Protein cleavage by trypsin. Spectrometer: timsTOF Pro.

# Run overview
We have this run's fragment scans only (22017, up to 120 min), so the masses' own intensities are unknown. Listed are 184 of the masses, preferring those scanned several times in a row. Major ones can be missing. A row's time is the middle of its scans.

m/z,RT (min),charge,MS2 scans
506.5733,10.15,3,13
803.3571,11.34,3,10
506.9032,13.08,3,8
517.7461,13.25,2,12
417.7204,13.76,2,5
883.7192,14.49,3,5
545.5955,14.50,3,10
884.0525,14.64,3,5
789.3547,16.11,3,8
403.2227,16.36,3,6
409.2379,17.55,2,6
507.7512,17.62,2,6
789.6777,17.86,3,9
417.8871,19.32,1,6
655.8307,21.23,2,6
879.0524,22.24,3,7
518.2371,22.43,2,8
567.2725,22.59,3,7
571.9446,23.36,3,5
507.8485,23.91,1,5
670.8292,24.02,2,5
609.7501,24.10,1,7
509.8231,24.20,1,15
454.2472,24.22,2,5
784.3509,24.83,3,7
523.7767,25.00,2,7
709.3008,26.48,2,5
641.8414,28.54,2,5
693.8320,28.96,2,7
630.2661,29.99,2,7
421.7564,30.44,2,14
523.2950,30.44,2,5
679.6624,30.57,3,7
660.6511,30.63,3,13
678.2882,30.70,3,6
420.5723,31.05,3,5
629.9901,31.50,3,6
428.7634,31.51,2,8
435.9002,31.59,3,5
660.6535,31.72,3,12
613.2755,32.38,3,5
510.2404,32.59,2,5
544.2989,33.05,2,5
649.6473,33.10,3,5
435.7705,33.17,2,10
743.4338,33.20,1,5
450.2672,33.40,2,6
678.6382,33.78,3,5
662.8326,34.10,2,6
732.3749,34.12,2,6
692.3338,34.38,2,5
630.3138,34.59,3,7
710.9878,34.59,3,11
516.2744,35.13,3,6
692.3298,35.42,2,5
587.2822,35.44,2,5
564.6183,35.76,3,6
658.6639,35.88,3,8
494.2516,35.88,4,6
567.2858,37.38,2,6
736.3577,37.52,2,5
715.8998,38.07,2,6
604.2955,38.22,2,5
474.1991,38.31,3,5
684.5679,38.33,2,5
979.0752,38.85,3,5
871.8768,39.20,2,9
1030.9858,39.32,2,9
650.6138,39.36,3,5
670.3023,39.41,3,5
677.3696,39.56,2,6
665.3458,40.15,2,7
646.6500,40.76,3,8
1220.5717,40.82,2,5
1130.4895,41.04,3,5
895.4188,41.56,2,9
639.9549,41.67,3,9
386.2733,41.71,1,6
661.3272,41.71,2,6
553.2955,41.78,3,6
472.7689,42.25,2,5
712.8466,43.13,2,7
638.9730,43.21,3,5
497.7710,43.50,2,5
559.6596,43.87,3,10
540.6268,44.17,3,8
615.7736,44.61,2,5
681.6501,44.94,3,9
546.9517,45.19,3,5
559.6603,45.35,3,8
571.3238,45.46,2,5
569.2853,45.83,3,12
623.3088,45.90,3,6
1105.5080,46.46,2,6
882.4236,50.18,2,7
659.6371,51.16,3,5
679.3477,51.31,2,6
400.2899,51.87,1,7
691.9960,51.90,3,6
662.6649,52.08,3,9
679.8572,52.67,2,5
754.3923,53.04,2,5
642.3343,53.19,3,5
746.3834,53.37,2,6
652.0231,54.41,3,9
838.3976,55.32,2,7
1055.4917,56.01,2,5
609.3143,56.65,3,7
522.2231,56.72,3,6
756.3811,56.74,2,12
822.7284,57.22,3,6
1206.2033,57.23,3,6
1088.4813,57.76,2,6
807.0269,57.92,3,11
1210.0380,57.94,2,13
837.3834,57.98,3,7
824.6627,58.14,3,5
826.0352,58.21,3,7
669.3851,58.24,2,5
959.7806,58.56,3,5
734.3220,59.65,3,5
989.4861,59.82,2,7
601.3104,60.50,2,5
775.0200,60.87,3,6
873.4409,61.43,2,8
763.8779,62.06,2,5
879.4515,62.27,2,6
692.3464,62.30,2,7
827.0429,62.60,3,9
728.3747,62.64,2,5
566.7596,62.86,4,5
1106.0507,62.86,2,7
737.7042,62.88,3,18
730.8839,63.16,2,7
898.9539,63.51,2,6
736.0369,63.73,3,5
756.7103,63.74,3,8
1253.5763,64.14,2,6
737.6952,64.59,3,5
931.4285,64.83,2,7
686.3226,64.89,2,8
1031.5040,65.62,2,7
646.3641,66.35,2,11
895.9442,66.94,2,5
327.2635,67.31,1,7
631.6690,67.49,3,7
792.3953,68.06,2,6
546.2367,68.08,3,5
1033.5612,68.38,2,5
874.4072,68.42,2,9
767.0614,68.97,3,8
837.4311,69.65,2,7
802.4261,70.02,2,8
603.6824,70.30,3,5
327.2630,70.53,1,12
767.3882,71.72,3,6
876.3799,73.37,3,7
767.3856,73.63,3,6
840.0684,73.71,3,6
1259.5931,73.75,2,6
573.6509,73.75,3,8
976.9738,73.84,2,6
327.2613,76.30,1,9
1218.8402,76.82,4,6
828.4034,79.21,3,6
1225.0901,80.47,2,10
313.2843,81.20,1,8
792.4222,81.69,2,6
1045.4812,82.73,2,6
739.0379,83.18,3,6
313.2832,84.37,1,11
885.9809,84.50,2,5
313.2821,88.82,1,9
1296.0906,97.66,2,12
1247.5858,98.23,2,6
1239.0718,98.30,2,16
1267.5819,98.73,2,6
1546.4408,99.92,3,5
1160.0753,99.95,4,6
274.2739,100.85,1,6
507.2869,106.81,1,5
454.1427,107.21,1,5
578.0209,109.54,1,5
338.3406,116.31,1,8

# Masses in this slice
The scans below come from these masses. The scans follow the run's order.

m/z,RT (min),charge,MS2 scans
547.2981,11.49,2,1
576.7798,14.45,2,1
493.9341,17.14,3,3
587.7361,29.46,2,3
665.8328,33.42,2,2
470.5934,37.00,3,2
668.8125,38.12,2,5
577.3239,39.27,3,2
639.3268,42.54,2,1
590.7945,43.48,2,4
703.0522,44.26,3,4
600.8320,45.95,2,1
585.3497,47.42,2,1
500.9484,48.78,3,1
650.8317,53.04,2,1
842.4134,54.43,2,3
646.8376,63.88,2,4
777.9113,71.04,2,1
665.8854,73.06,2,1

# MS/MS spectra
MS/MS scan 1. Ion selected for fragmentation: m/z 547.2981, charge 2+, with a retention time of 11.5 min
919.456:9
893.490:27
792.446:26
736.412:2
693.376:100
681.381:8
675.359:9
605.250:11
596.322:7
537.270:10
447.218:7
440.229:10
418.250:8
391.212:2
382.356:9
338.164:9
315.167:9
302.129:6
Likeliest peptide: AETVPGVHGAR
Certainty: strong
Peaks accounted for: 440.229 is y4, 596.322 is y6 +GV, 693.376 is y7 +P, 792.446 is y8 +V, 893.490 is y9 +T, 302.129 is b3 +AET, 919.456 is b10, 537.270 is b6-H2O

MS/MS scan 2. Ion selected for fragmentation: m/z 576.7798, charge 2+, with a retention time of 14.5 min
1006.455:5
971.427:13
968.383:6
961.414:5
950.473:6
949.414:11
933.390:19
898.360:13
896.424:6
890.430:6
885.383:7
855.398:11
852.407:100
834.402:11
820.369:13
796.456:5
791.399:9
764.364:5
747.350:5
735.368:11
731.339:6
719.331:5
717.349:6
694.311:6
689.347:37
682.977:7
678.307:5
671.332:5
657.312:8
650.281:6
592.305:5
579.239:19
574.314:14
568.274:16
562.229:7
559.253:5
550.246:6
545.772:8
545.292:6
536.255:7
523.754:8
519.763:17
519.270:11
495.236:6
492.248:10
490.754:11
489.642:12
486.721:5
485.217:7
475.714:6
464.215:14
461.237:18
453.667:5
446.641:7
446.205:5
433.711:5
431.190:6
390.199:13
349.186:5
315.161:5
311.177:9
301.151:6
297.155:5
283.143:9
Likeliest peptide: DGKYDLAGEGK
Certainty: very strong
Peaks accounted for: 390.199 is y4, 461.237 is y5 +A, 574.314 is y6 +L, 689.347 is y7 +D, 852.407 is y8 +Y, 490.754 is y9(2+) +K, 519.270 is y10(2+) +G, 301.151 is b3 +DGK, 464.215 is b4 +Y, 579.239 is b5 +D, 820.369 is b8 +LAG, 949.414 is b9 +E, 1006.455 is b10 +G, 315.161 is y3-H2O, 671.332 is y7-H2O, 834.402 is y8-H2O, 283.143 is b3-H2O, 446.205 is b4-H2O, 568.274 is precursor-NH3(2+), 349.186 is internal-GKY

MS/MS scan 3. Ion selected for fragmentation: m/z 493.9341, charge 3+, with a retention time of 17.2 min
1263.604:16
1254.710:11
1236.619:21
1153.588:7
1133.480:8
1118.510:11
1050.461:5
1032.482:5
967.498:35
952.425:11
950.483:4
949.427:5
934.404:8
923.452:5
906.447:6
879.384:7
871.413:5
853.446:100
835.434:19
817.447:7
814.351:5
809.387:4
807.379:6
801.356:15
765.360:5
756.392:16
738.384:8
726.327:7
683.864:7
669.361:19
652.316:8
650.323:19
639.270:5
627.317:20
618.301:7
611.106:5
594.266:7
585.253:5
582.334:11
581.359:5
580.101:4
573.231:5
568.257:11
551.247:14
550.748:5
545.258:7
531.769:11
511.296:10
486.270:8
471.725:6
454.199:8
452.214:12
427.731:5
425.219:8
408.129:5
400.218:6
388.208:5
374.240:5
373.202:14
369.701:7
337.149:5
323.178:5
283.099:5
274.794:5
Likeliest peptide: LITGQNPSSAHAVGK
Certainty: very strong
Peaks accounted for: 374.240 is y4, 511.296 is y5 +H, 582.334 is y6 +A, 669.361 is y7 +S, 756.392 is y8 +S, 853.446 is y9 +P, 967.498 is y10 +N, 627.317 is y13(2+) +TGQ, 683.864 is y14(2+) +I, 738.384 is y8-H2O, 369.701 is y8-H2O(2+), 835.434 is y9-H2O, 950.483 is y10-NH3, 1236.619 is y13-NH3, 618.301 is y13-H2O(2+), 400.218 is internal-ITGQ

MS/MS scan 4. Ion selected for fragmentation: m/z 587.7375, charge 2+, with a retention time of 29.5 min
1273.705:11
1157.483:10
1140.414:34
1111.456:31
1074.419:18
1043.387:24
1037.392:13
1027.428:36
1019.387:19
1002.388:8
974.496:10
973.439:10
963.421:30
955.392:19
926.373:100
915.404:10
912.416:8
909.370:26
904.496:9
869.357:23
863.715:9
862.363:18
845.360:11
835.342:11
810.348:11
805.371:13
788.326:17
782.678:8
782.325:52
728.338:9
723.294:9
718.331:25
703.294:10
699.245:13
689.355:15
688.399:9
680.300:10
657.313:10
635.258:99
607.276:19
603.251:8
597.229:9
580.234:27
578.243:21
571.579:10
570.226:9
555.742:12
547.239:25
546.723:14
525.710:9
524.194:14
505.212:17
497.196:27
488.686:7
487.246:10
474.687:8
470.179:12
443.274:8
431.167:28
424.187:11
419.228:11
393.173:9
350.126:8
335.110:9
Likeliest peptide: M(ox)TGSFGFM(ox)QH
Certainty: very strong
Peaks accounted for: 431.167 is y3 +M(ox)QH, 578.243 is y4 +F, 635.258 is y5 +G, 782.325 is y6 +F, 869.357 is y7 +S, 926.373 is y8 +G, 1027.428 is y9 +T, 597.229 is b6, 1019.387 is b9 +FM(ox)Q, 718.331 is y6-CH4SO, 963.421 is y9-CH4SO, 505.212 is y9-H2O(2+), 680.300 is b7-CH4SO, 955.392 is b9-CH4SO, 393.173 is internal-TGSF

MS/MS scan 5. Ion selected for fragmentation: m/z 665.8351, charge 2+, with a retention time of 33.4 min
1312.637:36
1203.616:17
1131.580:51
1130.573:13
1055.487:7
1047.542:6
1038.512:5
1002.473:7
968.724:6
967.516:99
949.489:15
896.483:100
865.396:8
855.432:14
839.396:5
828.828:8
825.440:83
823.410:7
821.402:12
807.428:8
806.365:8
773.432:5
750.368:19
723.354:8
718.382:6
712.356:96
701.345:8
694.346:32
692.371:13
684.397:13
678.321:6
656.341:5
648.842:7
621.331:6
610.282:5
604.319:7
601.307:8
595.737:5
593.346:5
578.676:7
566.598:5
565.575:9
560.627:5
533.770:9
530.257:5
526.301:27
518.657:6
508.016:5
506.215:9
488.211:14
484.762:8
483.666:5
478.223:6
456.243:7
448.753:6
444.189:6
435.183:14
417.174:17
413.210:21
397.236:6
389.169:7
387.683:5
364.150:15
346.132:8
Likeliest peptide: EAYAALGELHEK
Certainty: very strong
Peaks accounted for: 413.210 is y3 +HEK, 526.301 is y4 +L, 712.356 is y6 +GE, 825.440 is y7 +L, 896.483 is y8 +A, 967.516 is y9 +A, 1130.573 is y10 +Y, 601.307 is y11(2+) +A, 364.150 is b3 +EAY, 435.183 is b4 +A, 506.215 is b5 +A, 1055.487 is b10, 694.346 is y6-H2O, 807.428 is y7-H2O, 949.489 is y9-H2O, 346.132 is b3-H2O, 417.174 is b4-H2O, 488.211 is b5-H2O, 478.223 is a5

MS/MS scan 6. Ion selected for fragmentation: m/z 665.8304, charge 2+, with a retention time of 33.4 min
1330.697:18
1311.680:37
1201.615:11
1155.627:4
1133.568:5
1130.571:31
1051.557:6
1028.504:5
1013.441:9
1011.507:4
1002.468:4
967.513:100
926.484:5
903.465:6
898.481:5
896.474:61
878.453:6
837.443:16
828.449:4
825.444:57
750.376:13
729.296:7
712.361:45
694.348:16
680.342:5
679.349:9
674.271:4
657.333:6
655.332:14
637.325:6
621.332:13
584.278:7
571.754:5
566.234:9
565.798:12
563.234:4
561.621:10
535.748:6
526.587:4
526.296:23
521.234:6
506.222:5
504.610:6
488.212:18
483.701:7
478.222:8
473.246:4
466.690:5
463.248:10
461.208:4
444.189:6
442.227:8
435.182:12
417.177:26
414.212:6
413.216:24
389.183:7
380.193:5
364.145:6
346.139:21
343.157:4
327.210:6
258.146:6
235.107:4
The same precursor as scan 5 and at about the same time. Recurring here: that scan's b5, y3, y4, y6, y7, y8, y9 and y10.
Likeliest peptide: EAYAALGELHEK
Certainty: very strong
Peaks accounted for: 413.216 is y3 +HEK, 526.296 is y4 +L, 655.332 is y5 +E, 712.361 is y6 +G, 825.444 is y7 +L, 896.474 is y8 +A, 967.513 is y9 +A, 1130.571 is y10 +Y, 565.798 is y10(2+), 1201.615 is y11 +A, 364.145 is b3 +EAY, 435.182 is b4 +A, 506.222 is b5 +A, 258.146 is y2-H2O, 637.325 is y5-H2O, 694.348 is y6-H2O, 878.453 is y8-H2O, 346.139 is b3-H2O, 417.177 is b4-H2O, 488.212 is b5-H2O, 657.333 is precursor-NH3(2+), 235.107 is internal-AY, 380.193 is internal-ELH

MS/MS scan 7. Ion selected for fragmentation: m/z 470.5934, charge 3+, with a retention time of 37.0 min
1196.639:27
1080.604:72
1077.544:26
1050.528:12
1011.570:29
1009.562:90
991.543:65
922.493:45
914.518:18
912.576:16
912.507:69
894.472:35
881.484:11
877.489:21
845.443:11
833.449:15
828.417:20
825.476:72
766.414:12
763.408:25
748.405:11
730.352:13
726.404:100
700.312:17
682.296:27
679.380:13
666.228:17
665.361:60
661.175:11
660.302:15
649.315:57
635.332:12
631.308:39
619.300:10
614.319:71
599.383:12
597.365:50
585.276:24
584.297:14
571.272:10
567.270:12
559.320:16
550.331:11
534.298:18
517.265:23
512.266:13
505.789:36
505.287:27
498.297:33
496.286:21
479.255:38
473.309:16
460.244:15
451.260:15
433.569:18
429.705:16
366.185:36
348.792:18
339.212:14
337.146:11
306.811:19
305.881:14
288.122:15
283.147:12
Likeliest peptide: ITDAPSVEVHITK
Certainty: very strong
Peaks accounted for: 498.297 is y4, 597.365 is y5 +V, 726.404 is y6 +E, 825.476 is y7 +V, 912.507 is y8 +S, 1009.562 is y9 +P, 505.287 is y9(2+), 1080.604 is y10 +A, 585.276 is b6, 991.543 is y9-H2O, 496.286 is y9-H2O(2+), 567.270 is b6-H2O, 451.260 is internal-VHIT, 479.255 is internal-EVHI, 512.266 is internal-PSVEV

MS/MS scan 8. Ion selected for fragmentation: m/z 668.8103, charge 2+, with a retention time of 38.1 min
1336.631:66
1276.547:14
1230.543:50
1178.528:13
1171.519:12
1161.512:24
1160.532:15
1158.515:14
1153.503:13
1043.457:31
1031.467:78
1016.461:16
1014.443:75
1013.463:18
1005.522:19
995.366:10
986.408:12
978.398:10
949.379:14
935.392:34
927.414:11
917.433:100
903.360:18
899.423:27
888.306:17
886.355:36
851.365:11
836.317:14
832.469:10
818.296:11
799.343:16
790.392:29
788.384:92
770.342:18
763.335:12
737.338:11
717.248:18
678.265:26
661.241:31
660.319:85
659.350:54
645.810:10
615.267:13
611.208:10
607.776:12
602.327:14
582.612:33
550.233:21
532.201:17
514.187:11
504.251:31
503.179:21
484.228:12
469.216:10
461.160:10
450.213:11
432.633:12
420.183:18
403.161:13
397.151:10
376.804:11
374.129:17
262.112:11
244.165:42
Likeliest peptide: ASFNEEGVC(cam)VPK
Certainty: very strong
Peaks accounted for: 244.165 is y2 +PK, 602.327 is y5 +VC(cam)V, 659.350 is y6 +G, 788.384 is y7 +E, 917.433 is y8 +E, 1031.467 is y9 +N, 1178.528 is y10 +F, 420.183 is b4, 678.265 is b6 +EE, 899.423 is y8-H2O, 450.213 is y8-H2O(2+), 1013.463 is y9-H2O, 1014.443 is y9-NH3, 1160.532 is y10-H2O, 1161.512 is y10-NH3, 403.161 is b4-NH3, 532.201 is b5-NH3, 661.241 is b6-NH3

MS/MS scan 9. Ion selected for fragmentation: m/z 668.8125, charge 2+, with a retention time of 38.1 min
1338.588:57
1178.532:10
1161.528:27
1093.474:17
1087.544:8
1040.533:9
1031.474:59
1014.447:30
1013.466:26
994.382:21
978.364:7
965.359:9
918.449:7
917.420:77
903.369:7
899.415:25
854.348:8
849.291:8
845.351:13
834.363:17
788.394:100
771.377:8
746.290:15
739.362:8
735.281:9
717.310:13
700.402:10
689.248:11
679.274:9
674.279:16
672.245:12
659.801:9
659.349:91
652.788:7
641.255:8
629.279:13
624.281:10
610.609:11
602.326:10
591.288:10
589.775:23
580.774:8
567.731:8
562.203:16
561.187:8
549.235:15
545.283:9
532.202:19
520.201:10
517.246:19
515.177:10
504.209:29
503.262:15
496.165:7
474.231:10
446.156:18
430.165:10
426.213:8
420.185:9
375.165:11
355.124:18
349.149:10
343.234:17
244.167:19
The same precursor as scan 8 and at about the same time. Recurring here: that scan's b4, y2, y5, y6, y7, y8, y9 and y10.
Likeliest peptide: ASFNEEGVC(cam)VPK
Certainty: very strong
Peaks accounted for: 244.167 is y2 +PK, 343.234 is y3 +V, 503.262 is y4 +C(cam), 602.326 is y5 +V, 659.349 is y6 +G, 788.394 is y7 +E, 917.420 is y8 +E, 1031.474 is y9 +N, 1178.532 is y10 +F, 589.775 is y10(2+), 420.185 is b4, 549.235 is b5 +E, 735.281 is b7 +EG, 834.363 is b8 +V, 994.382 is b9 +C(cam), 1093.474 is b10 +V, 771.377 is y7-NH3, 899.415 is y8-H2O, 1013.466 is y9-H2O, 1014.447 is y9-NH3, 1161.528 is y10-NH3, 580.774 is y10-H2O(2+), 624.281 is y11-H2O(2+), 532.202 is b5-NH3, 659.801 is precursor-H2O(2+), 349.149 is internal-SFN, 520.201 is internal-FNEE

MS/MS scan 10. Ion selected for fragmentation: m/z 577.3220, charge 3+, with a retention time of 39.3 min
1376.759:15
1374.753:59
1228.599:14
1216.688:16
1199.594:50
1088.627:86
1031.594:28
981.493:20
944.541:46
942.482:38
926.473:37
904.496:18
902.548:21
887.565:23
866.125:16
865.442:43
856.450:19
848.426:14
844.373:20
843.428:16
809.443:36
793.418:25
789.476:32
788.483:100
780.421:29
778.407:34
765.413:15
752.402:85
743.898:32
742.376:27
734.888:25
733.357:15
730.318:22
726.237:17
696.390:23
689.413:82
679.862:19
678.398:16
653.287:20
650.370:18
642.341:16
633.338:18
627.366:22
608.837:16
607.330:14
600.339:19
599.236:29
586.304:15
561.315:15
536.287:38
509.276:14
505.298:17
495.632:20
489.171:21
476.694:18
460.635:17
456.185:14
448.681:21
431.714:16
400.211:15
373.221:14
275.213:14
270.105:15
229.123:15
Likeliest peptide: LLEGTQGSGVVLAETKK
Certainty: very strong
Peaks accounted for: 275.213 is y2 +KK, 505.298 is y4 +ET, 689.413 is y6 +LA, 788.483 is y7 +V, 887.565 is y8 +V, 1031.594 is y10 +SG, 1088.627 is y11 +G, 1216.688 is y12 +Q, 608.837 is y12(2+), 1374.753 is y14 +GT, 752.402 is y15(2+) +E, 642.341 is b6, 843.428 is b9 +GSG, 942.482 is b10 +V, 600.339 is y12-NH3(2+), 650.370 is y13-H2O(2+), 743.898 is y15-NH3(2+)

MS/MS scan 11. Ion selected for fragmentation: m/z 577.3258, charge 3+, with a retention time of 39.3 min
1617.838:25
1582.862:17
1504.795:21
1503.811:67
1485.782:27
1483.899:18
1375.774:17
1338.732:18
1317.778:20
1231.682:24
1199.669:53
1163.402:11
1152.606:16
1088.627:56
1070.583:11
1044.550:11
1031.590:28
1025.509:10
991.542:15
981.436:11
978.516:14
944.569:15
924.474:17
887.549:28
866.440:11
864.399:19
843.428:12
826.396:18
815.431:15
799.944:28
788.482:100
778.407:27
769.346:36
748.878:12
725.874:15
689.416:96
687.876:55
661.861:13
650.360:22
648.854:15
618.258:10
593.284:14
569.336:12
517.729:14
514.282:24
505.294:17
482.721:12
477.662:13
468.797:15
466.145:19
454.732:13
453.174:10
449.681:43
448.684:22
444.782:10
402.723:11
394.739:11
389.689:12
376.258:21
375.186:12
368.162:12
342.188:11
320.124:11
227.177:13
Same precursor as scan 10 and at about the same time. Recurring here: that scan's b9, y4, y6, y7, y8, y10 and y11.
Likeliest peptide: LLEGTQGSGVVLAETKK
Certainty: very strong
Peaks accounted for: 376.258 is y3 +TKK, 505.294 is y4 +E, 689.416 is y6 +LA, 788.482 is y7 +V, 394.739 is y7(2+), 887.549 is y8 +V, 944.569 is y9 +G, 1031.590 is y10 +S, 1088.627 is y11 +G, 687.876 is y14(2+) +GTQ, 1503.811 is y15 +E, 227.177 is b2 +LL, 514.282 is b5 +EGT, 843.428 is b9, 1199.669 is y12-NH3, 650.360 is y13-H2O(2+), 1485.782 is y15-H2O, 799.944 is y16-H2O(2+), 826.396 is b9-NH3, 924.474 is b10-H2O

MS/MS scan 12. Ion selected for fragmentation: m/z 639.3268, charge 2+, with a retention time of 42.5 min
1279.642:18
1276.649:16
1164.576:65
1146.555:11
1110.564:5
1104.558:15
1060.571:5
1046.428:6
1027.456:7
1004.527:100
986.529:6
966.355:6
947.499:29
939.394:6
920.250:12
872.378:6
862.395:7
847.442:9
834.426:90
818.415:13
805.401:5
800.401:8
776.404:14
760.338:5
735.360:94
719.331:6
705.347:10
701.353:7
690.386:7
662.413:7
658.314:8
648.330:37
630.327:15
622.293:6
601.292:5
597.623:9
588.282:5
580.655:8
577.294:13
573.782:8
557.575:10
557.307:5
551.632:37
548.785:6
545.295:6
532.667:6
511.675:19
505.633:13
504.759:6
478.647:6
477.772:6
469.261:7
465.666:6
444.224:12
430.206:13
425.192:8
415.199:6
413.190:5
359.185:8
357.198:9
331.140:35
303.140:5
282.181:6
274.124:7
Likeliest peptide: IC(cam)GIVSASDISR
Certainty: very strong
Peaks accounted for: 577.294 is y5, 648.330 is y6 +A, 735.360 is y7 +S, 834.426 is y8 +V, 947.499 is y9 +I, 1004.527 is y10 +G, 1164.576 is y11 +C(cam), 274.124 is b2 +IC(cam), 331.140 is b3 +G, 444.224 is b4 +I, 630.327 is b6 +VS, 701.353 is b7 +A, 359.185 is y7-H2O(2+), 986.529 is y10-H2O, 1146.555 is y11-H2O, 573.782 is y11-H2O(2+), 430.206 is internal-C(cam)GIV

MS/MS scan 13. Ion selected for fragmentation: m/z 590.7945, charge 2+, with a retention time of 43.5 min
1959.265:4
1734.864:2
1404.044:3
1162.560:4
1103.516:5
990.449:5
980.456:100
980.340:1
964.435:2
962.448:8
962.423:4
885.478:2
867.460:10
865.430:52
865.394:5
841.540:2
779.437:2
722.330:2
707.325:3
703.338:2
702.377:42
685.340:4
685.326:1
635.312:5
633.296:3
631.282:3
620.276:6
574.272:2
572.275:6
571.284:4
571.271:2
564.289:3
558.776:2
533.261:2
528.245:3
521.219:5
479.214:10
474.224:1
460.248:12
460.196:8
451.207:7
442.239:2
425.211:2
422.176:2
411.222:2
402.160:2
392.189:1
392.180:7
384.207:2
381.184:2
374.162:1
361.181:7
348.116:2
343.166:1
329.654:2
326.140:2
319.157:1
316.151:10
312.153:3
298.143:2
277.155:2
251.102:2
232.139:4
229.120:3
Likeliest peptide: unidentified

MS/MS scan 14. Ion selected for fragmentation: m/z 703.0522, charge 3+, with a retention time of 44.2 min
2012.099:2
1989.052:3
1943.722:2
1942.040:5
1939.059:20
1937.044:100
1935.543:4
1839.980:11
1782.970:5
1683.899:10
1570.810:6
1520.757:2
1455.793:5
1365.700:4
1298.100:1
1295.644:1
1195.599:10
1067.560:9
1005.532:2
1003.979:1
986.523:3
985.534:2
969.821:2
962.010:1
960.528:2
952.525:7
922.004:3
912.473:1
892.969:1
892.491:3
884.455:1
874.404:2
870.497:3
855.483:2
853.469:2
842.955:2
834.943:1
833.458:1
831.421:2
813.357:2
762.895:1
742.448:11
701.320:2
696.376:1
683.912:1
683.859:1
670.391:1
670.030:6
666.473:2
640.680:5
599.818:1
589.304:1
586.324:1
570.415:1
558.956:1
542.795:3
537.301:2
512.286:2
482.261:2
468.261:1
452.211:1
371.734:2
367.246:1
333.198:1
Likeliest peptide: VAPGVIDRQSVDQPVQTGLK
Certainty: very strong
Peaks accounted for: 742.448 is y7, 870.497 is y8 +Q, 985.534 is y9 +D, 542.795 is y10(2+) +V, 586.324 is y11(2+) +S, 1455.793 is y13 +RQ, 1570.810 is y14 +D, 1683.899 is y15 +I, 1782.970 is y16 +V, 1839.980 is y17 +G, 1937.044 is y18 +P, 670.030 is y19(3+) +A, 512.286 is b10(2+), 1365.700 is b13 +VDQ, 853.469 is y8-NH3, 1067.560 is y10-NH3, 833.458 is y15-H2O(2+), 960.528 is y18-NH3(2+), 1005.532 is b10-H2O, 482.261 is internal-PGVID

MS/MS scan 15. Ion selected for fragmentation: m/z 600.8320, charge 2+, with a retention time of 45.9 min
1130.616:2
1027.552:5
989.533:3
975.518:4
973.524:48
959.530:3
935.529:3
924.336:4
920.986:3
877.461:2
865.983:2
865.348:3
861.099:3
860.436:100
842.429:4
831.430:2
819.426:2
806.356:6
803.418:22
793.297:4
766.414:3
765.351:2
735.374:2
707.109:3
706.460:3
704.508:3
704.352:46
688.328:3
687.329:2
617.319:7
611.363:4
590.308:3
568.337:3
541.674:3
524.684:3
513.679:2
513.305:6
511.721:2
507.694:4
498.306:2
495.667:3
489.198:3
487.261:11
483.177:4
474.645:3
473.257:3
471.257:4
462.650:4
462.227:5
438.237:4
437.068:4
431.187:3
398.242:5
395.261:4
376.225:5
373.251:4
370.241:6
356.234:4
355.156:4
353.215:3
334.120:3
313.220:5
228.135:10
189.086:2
Likeliest peptide: AGVIGVSEDVVR
Certainty: very strong
Peaks accounted for: 373.251 is y3 +VVR, 617.319 is y5 +ED, 704.352 is y6 +S, 803.418 is y7 +V, 860.436 is y8 +G, 973.524 is y9 +I, 487.261 is y9(2+), 228.135 is b3 +AGV, 398.242 is b5 +IG, 356.234 is y3-NH3, 471.257 is y4-NH3, 687.329 is y6-NH3, 842.429 is y8-H2O, 370.241 is a5

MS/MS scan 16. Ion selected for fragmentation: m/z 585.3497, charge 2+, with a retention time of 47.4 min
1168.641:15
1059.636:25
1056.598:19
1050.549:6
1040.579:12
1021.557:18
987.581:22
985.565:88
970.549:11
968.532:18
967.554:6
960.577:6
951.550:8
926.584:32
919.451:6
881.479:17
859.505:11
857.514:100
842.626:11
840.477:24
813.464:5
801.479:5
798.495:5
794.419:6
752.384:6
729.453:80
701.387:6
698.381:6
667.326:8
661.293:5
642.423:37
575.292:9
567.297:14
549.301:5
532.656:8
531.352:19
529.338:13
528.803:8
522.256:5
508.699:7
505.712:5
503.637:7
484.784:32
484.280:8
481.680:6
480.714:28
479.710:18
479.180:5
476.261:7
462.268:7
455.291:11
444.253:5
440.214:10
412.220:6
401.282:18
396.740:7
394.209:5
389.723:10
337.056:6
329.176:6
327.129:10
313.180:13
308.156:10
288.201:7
Likeliest peptide: LAQQSLQLLR
Certainty: very strong
Peaks accounted for: 288.201 is y2 +LR, 401.282 is y3 +L, 529.338 is y4 +Q, 642.423 is y5 +L, 729.453 is y6 +S, 857.514 is y7 +Q, 985.565 is y8 +Q, 1056.598 is y9 +A, 528.803 is y9(2+), 313.180 is b3 +LAQ, 840.477 is y7-NH3, 967.554 is y8-H2O, 968.532 is y8-NH3, 484.280 is y8-H2O(2+), 752.384 is b7-NH3, 329.176 is internal-QSL

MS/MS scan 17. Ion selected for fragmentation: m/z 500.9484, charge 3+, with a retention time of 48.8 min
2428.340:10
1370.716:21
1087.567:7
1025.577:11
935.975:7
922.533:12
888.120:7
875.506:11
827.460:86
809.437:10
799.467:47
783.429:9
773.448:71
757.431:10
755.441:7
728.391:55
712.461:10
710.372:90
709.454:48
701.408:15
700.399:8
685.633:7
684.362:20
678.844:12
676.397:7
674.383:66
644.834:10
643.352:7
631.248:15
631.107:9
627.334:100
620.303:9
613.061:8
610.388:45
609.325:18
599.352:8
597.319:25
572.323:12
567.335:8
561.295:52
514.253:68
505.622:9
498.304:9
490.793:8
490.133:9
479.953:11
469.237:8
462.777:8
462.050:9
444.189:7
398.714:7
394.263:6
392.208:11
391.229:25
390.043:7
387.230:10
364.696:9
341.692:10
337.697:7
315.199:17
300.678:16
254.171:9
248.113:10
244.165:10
Likeliest peptide: IREDLTVIM(ox)VAPK
Certainty: very strong
Peaks accounted for: 244.165 is y2 +PK, 315.199 is y3 +A, 561.295 is y5 +M(ox)V, 674.383 is y6 +I, 337.697 is y6(2+), 773.448 is y7 +V, 387.230 is y7(2+), 514.253 is b4, 627.334 is b5 +L, 728.391 is b6 +T, 364.696 is b6(2+), 827.460 is b7 +V, 1087.567 is b9 +IM(ox), 610.388 is y6-CH4SO, 709.454 is y7-CH4SO, 1370.716 is y12-NH3, 609.325 is b5-H2O, 710.372 is b6-H2O, 809.437 is b7-H2O, 922.533 is b8-H2O

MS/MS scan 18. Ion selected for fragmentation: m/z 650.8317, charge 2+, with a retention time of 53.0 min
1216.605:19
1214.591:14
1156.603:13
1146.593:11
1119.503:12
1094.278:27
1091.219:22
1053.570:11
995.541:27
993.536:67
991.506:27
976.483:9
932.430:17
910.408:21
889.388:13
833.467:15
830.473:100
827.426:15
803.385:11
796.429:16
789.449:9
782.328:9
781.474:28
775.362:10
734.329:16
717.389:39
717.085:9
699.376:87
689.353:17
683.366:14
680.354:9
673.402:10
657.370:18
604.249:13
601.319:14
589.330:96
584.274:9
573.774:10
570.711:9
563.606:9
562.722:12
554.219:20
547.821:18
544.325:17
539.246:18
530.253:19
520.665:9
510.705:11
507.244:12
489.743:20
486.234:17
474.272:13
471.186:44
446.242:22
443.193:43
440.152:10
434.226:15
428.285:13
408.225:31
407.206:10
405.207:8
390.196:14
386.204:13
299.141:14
Likeliest peptide: SGYYIQPTLMK
Certainty: very strong
Peaks accounted for: 589.330 is y5, 717.389 is y6 +Q, 830.473 is y7 +I, 993.536 is y8 +Y, 1156.603 is y9 +Y, 471.186 is b4, 584.274 is b5 +I, 910.408 is b8 +QPT, 474.272 is y4-H2O, 699.376 is y6-H2O, 405.207 is internal-YIQ

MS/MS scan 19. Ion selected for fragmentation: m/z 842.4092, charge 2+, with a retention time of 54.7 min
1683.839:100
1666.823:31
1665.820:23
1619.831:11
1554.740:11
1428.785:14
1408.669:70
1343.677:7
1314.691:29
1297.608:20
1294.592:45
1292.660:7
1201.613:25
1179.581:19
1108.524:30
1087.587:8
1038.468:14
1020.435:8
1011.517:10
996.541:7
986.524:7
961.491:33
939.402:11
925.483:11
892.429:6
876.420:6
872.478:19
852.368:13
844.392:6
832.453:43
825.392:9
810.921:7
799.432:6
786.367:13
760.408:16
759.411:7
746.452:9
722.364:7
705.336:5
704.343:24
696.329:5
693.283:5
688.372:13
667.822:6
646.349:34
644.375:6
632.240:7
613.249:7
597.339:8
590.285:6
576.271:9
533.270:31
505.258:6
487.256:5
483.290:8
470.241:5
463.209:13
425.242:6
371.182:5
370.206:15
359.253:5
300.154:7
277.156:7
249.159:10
Likeliest peptide: LYLDAM(ox)ESVLSNNAK
Certainty: very strong
Peaks accounted for: 533.270 is y5, 646.349 is y6 +L, 832.453 is y8 +SV, 961.491 is y9 +E, 1108.524 is y10 +M(ox), 1179.581 is y11 +A, 590.285 is y11(2+), 1294.592 is y12 +D, 704.343 is y13(2+) +L, 277.156 is b2 +LY, 505.258 is b4 +LD, 852.368 is b7 +AM(ox)E, 939.402 is b8 +S, 1038.468 is b9 +V, 1343.677 is y13-CH4SO, 487.256 is b4-H2O, 705.336 is b6-H2O, 249.159 is a2, 300.154 is internal-LDA

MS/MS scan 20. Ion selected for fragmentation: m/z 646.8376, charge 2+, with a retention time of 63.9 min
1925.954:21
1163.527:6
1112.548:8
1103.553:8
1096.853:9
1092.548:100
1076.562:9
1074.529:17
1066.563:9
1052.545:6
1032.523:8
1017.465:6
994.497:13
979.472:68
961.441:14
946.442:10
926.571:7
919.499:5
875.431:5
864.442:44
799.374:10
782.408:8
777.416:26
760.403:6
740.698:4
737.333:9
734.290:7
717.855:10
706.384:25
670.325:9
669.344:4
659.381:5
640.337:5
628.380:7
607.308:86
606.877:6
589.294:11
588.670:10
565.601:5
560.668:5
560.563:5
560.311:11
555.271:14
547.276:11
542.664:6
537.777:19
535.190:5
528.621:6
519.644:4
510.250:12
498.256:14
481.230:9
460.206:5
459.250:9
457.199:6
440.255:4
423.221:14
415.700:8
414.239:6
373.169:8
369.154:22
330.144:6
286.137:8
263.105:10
Likeliest peptide: SILDSAVPSFEK
Certainty: very strong
Peaks accounted for: 423.221 is y3 +FEK, 510.250 is y4 +S, 607.308 is y5 +P, 706.384 is y6 +V, 777.416 is y7 +A, 864.442 is y8 +S, 979.472 is y9 +D, 1092.548 is y10 +L, 589.294 is y5-H2O, 481.230 is y9-H2O(2+), 1074.529 is y10-H2O, 537.777 is y10-H2O(2+), 498.256 is b5-H2O, 373.169 is internal-DSAV

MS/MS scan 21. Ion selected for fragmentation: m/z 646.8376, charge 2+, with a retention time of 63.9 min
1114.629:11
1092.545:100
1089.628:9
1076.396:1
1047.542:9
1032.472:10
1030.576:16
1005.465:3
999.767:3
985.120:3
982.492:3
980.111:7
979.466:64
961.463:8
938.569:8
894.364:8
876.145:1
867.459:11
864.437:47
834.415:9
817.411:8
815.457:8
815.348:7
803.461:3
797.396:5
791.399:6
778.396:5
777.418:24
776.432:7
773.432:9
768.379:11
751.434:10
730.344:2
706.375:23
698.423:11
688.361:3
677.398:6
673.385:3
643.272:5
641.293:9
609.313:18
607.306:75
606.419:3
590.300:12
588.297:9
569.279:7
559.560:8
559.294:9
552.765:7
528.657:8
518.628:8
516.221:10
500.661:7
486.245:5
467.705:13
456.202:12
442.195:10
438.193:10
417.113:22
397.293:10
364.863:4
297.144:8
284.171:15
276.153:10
Same precursor as scan 20 and at about the same time. Shared peaks include scan 20's y5, y6, y7, y8, y9 and y10.
Likeliest peptide: SILDSAVPSFEK
Certainty: very strong
Peaks accounted for: 276.153 is y2 +EK, 607.306 is y5 +PSF, 706.375 is y6 +V, 777.418 is y7 +A, 864.437 is y8 +S, 979.466 is y9 +D, 1092.545 is y10 +L, 688.361 is y6-H2O, 961.463 is y9-H2O, 569.279 is b6-H2O

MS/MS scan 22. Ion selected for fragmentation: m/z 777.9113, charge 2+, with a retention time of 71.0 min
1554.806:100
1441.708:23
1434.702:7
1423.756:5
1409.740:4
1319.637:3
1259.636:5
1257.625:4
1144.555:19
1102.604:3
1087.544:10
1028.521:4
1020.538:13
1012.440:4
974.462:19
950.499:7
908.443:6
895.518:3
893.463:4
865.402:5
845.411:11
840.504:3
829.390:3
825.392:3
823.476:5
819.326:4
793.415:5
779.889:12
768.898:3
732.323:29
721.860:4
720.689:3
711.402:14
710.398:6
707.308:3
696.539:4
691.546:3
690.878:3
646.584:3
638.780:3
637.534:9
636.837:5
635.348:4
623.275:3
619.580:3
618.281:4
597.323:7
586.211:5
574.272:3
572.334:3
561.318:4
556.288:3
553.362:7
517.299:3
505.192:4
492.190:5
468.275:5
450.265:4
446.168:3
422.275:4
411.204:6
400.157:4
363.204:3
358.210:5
Likeliest peptide: LPSLGIELPEAQC(cam)K
Certainty: strong
Peaks accounted for: 732.323 is y6, 845.411 is y7 +L, 974.462 is y8 +E, 1087.544 is y9 +I, 1144.555 is y10 +G, 1257.625 is y11 +L, 1441.708 is y13 +PS, 468.275 is b5, 710.398 is b7 +IE, 823.476 is b8 +L, 450.265 is b5-H2O, 1102.604 is b11-H2O, 768.898 is precursor-H2O(2+), 1554.806 is precursor

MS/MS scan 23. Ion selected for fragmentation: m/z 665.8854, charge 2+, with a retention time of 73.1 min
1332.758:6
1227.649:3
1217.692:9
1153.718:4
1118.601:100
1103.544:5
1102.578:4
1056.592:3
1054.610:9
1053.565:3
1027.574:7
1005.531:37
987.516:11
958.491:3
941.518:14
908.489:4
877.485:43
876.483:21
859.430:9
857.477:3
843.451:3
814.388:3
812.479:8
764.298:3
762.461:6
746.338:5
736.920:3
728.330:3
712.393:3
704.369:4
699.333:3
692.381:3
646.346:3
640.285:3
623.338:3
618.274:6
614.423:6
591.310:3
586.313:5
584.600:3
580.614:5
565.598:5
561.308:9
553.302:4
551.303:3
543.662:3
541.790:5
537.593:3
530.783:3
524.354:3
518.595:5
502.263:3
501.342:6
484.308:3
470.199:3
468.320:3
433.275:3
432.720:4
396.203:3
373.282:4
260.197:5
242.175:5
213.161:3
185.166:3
Likeliest peptide: LVLEDM(ox)IQLLK
Certainty: very strong
Peaks accounted for: 260.197 is y2 +LK, 373.282 is y3 +L, 501.342 is y4 +Q, 614.423 is y5 +I, 876.483 is y7 +DM(ox), 1005.531 is y8 +E, 1118.601 is y9 +L, 1217.692 is y10 +V, 213.161 is b2 +LV, 958.491 is b8, 484.308 is y4-NH3, 987.516 is y8-H2O, 1054.610 is y9-CH4SO, 551.303 is y9-NH3(2+), 699.333 is b6-H2O, 1053.565 is b9-H2O, 185.166 is a2, 468.320 is internal-IQLL

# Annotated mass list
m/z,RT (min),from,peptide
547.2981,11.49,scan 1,AETVPGVHGAR
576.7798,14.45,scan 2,DGKYDLAGEGK
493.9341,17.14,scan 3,LITGQNPSSAHAVGK
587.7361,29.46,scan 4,M(ox)TGSFGFM(ox)QH
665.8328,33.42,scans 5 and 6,EAYAALGELHEK
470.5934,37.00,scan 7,ITDAPSVEVHITK
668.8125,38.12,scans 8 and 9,ASFNEEGVC(cam)VPK
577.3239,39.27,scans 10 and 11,LLEGTQGSGVVLAETKK
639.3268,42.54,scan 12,IC(cam)GIVSASDISR
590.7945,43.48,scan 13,no label
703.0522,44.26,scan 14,VAPGVIDRQSVDQPVQTGLK
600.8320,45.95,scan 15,AGVIGVSEDVVR
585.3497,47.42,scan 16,LAQQSLQLLR
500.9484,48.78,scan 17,IREDLTVIM(ox)VAPK
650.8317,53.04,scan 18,SGYYIQPTLMK
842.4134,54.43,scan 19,LYLDAM(ox)ESVLSNNAK
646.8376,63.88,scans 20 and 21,SILDSAVPSFEK
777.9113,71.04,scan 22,LPSLGIELPEAQC(cam)K
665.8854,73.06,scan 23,LVLEDM(ox)IQLLK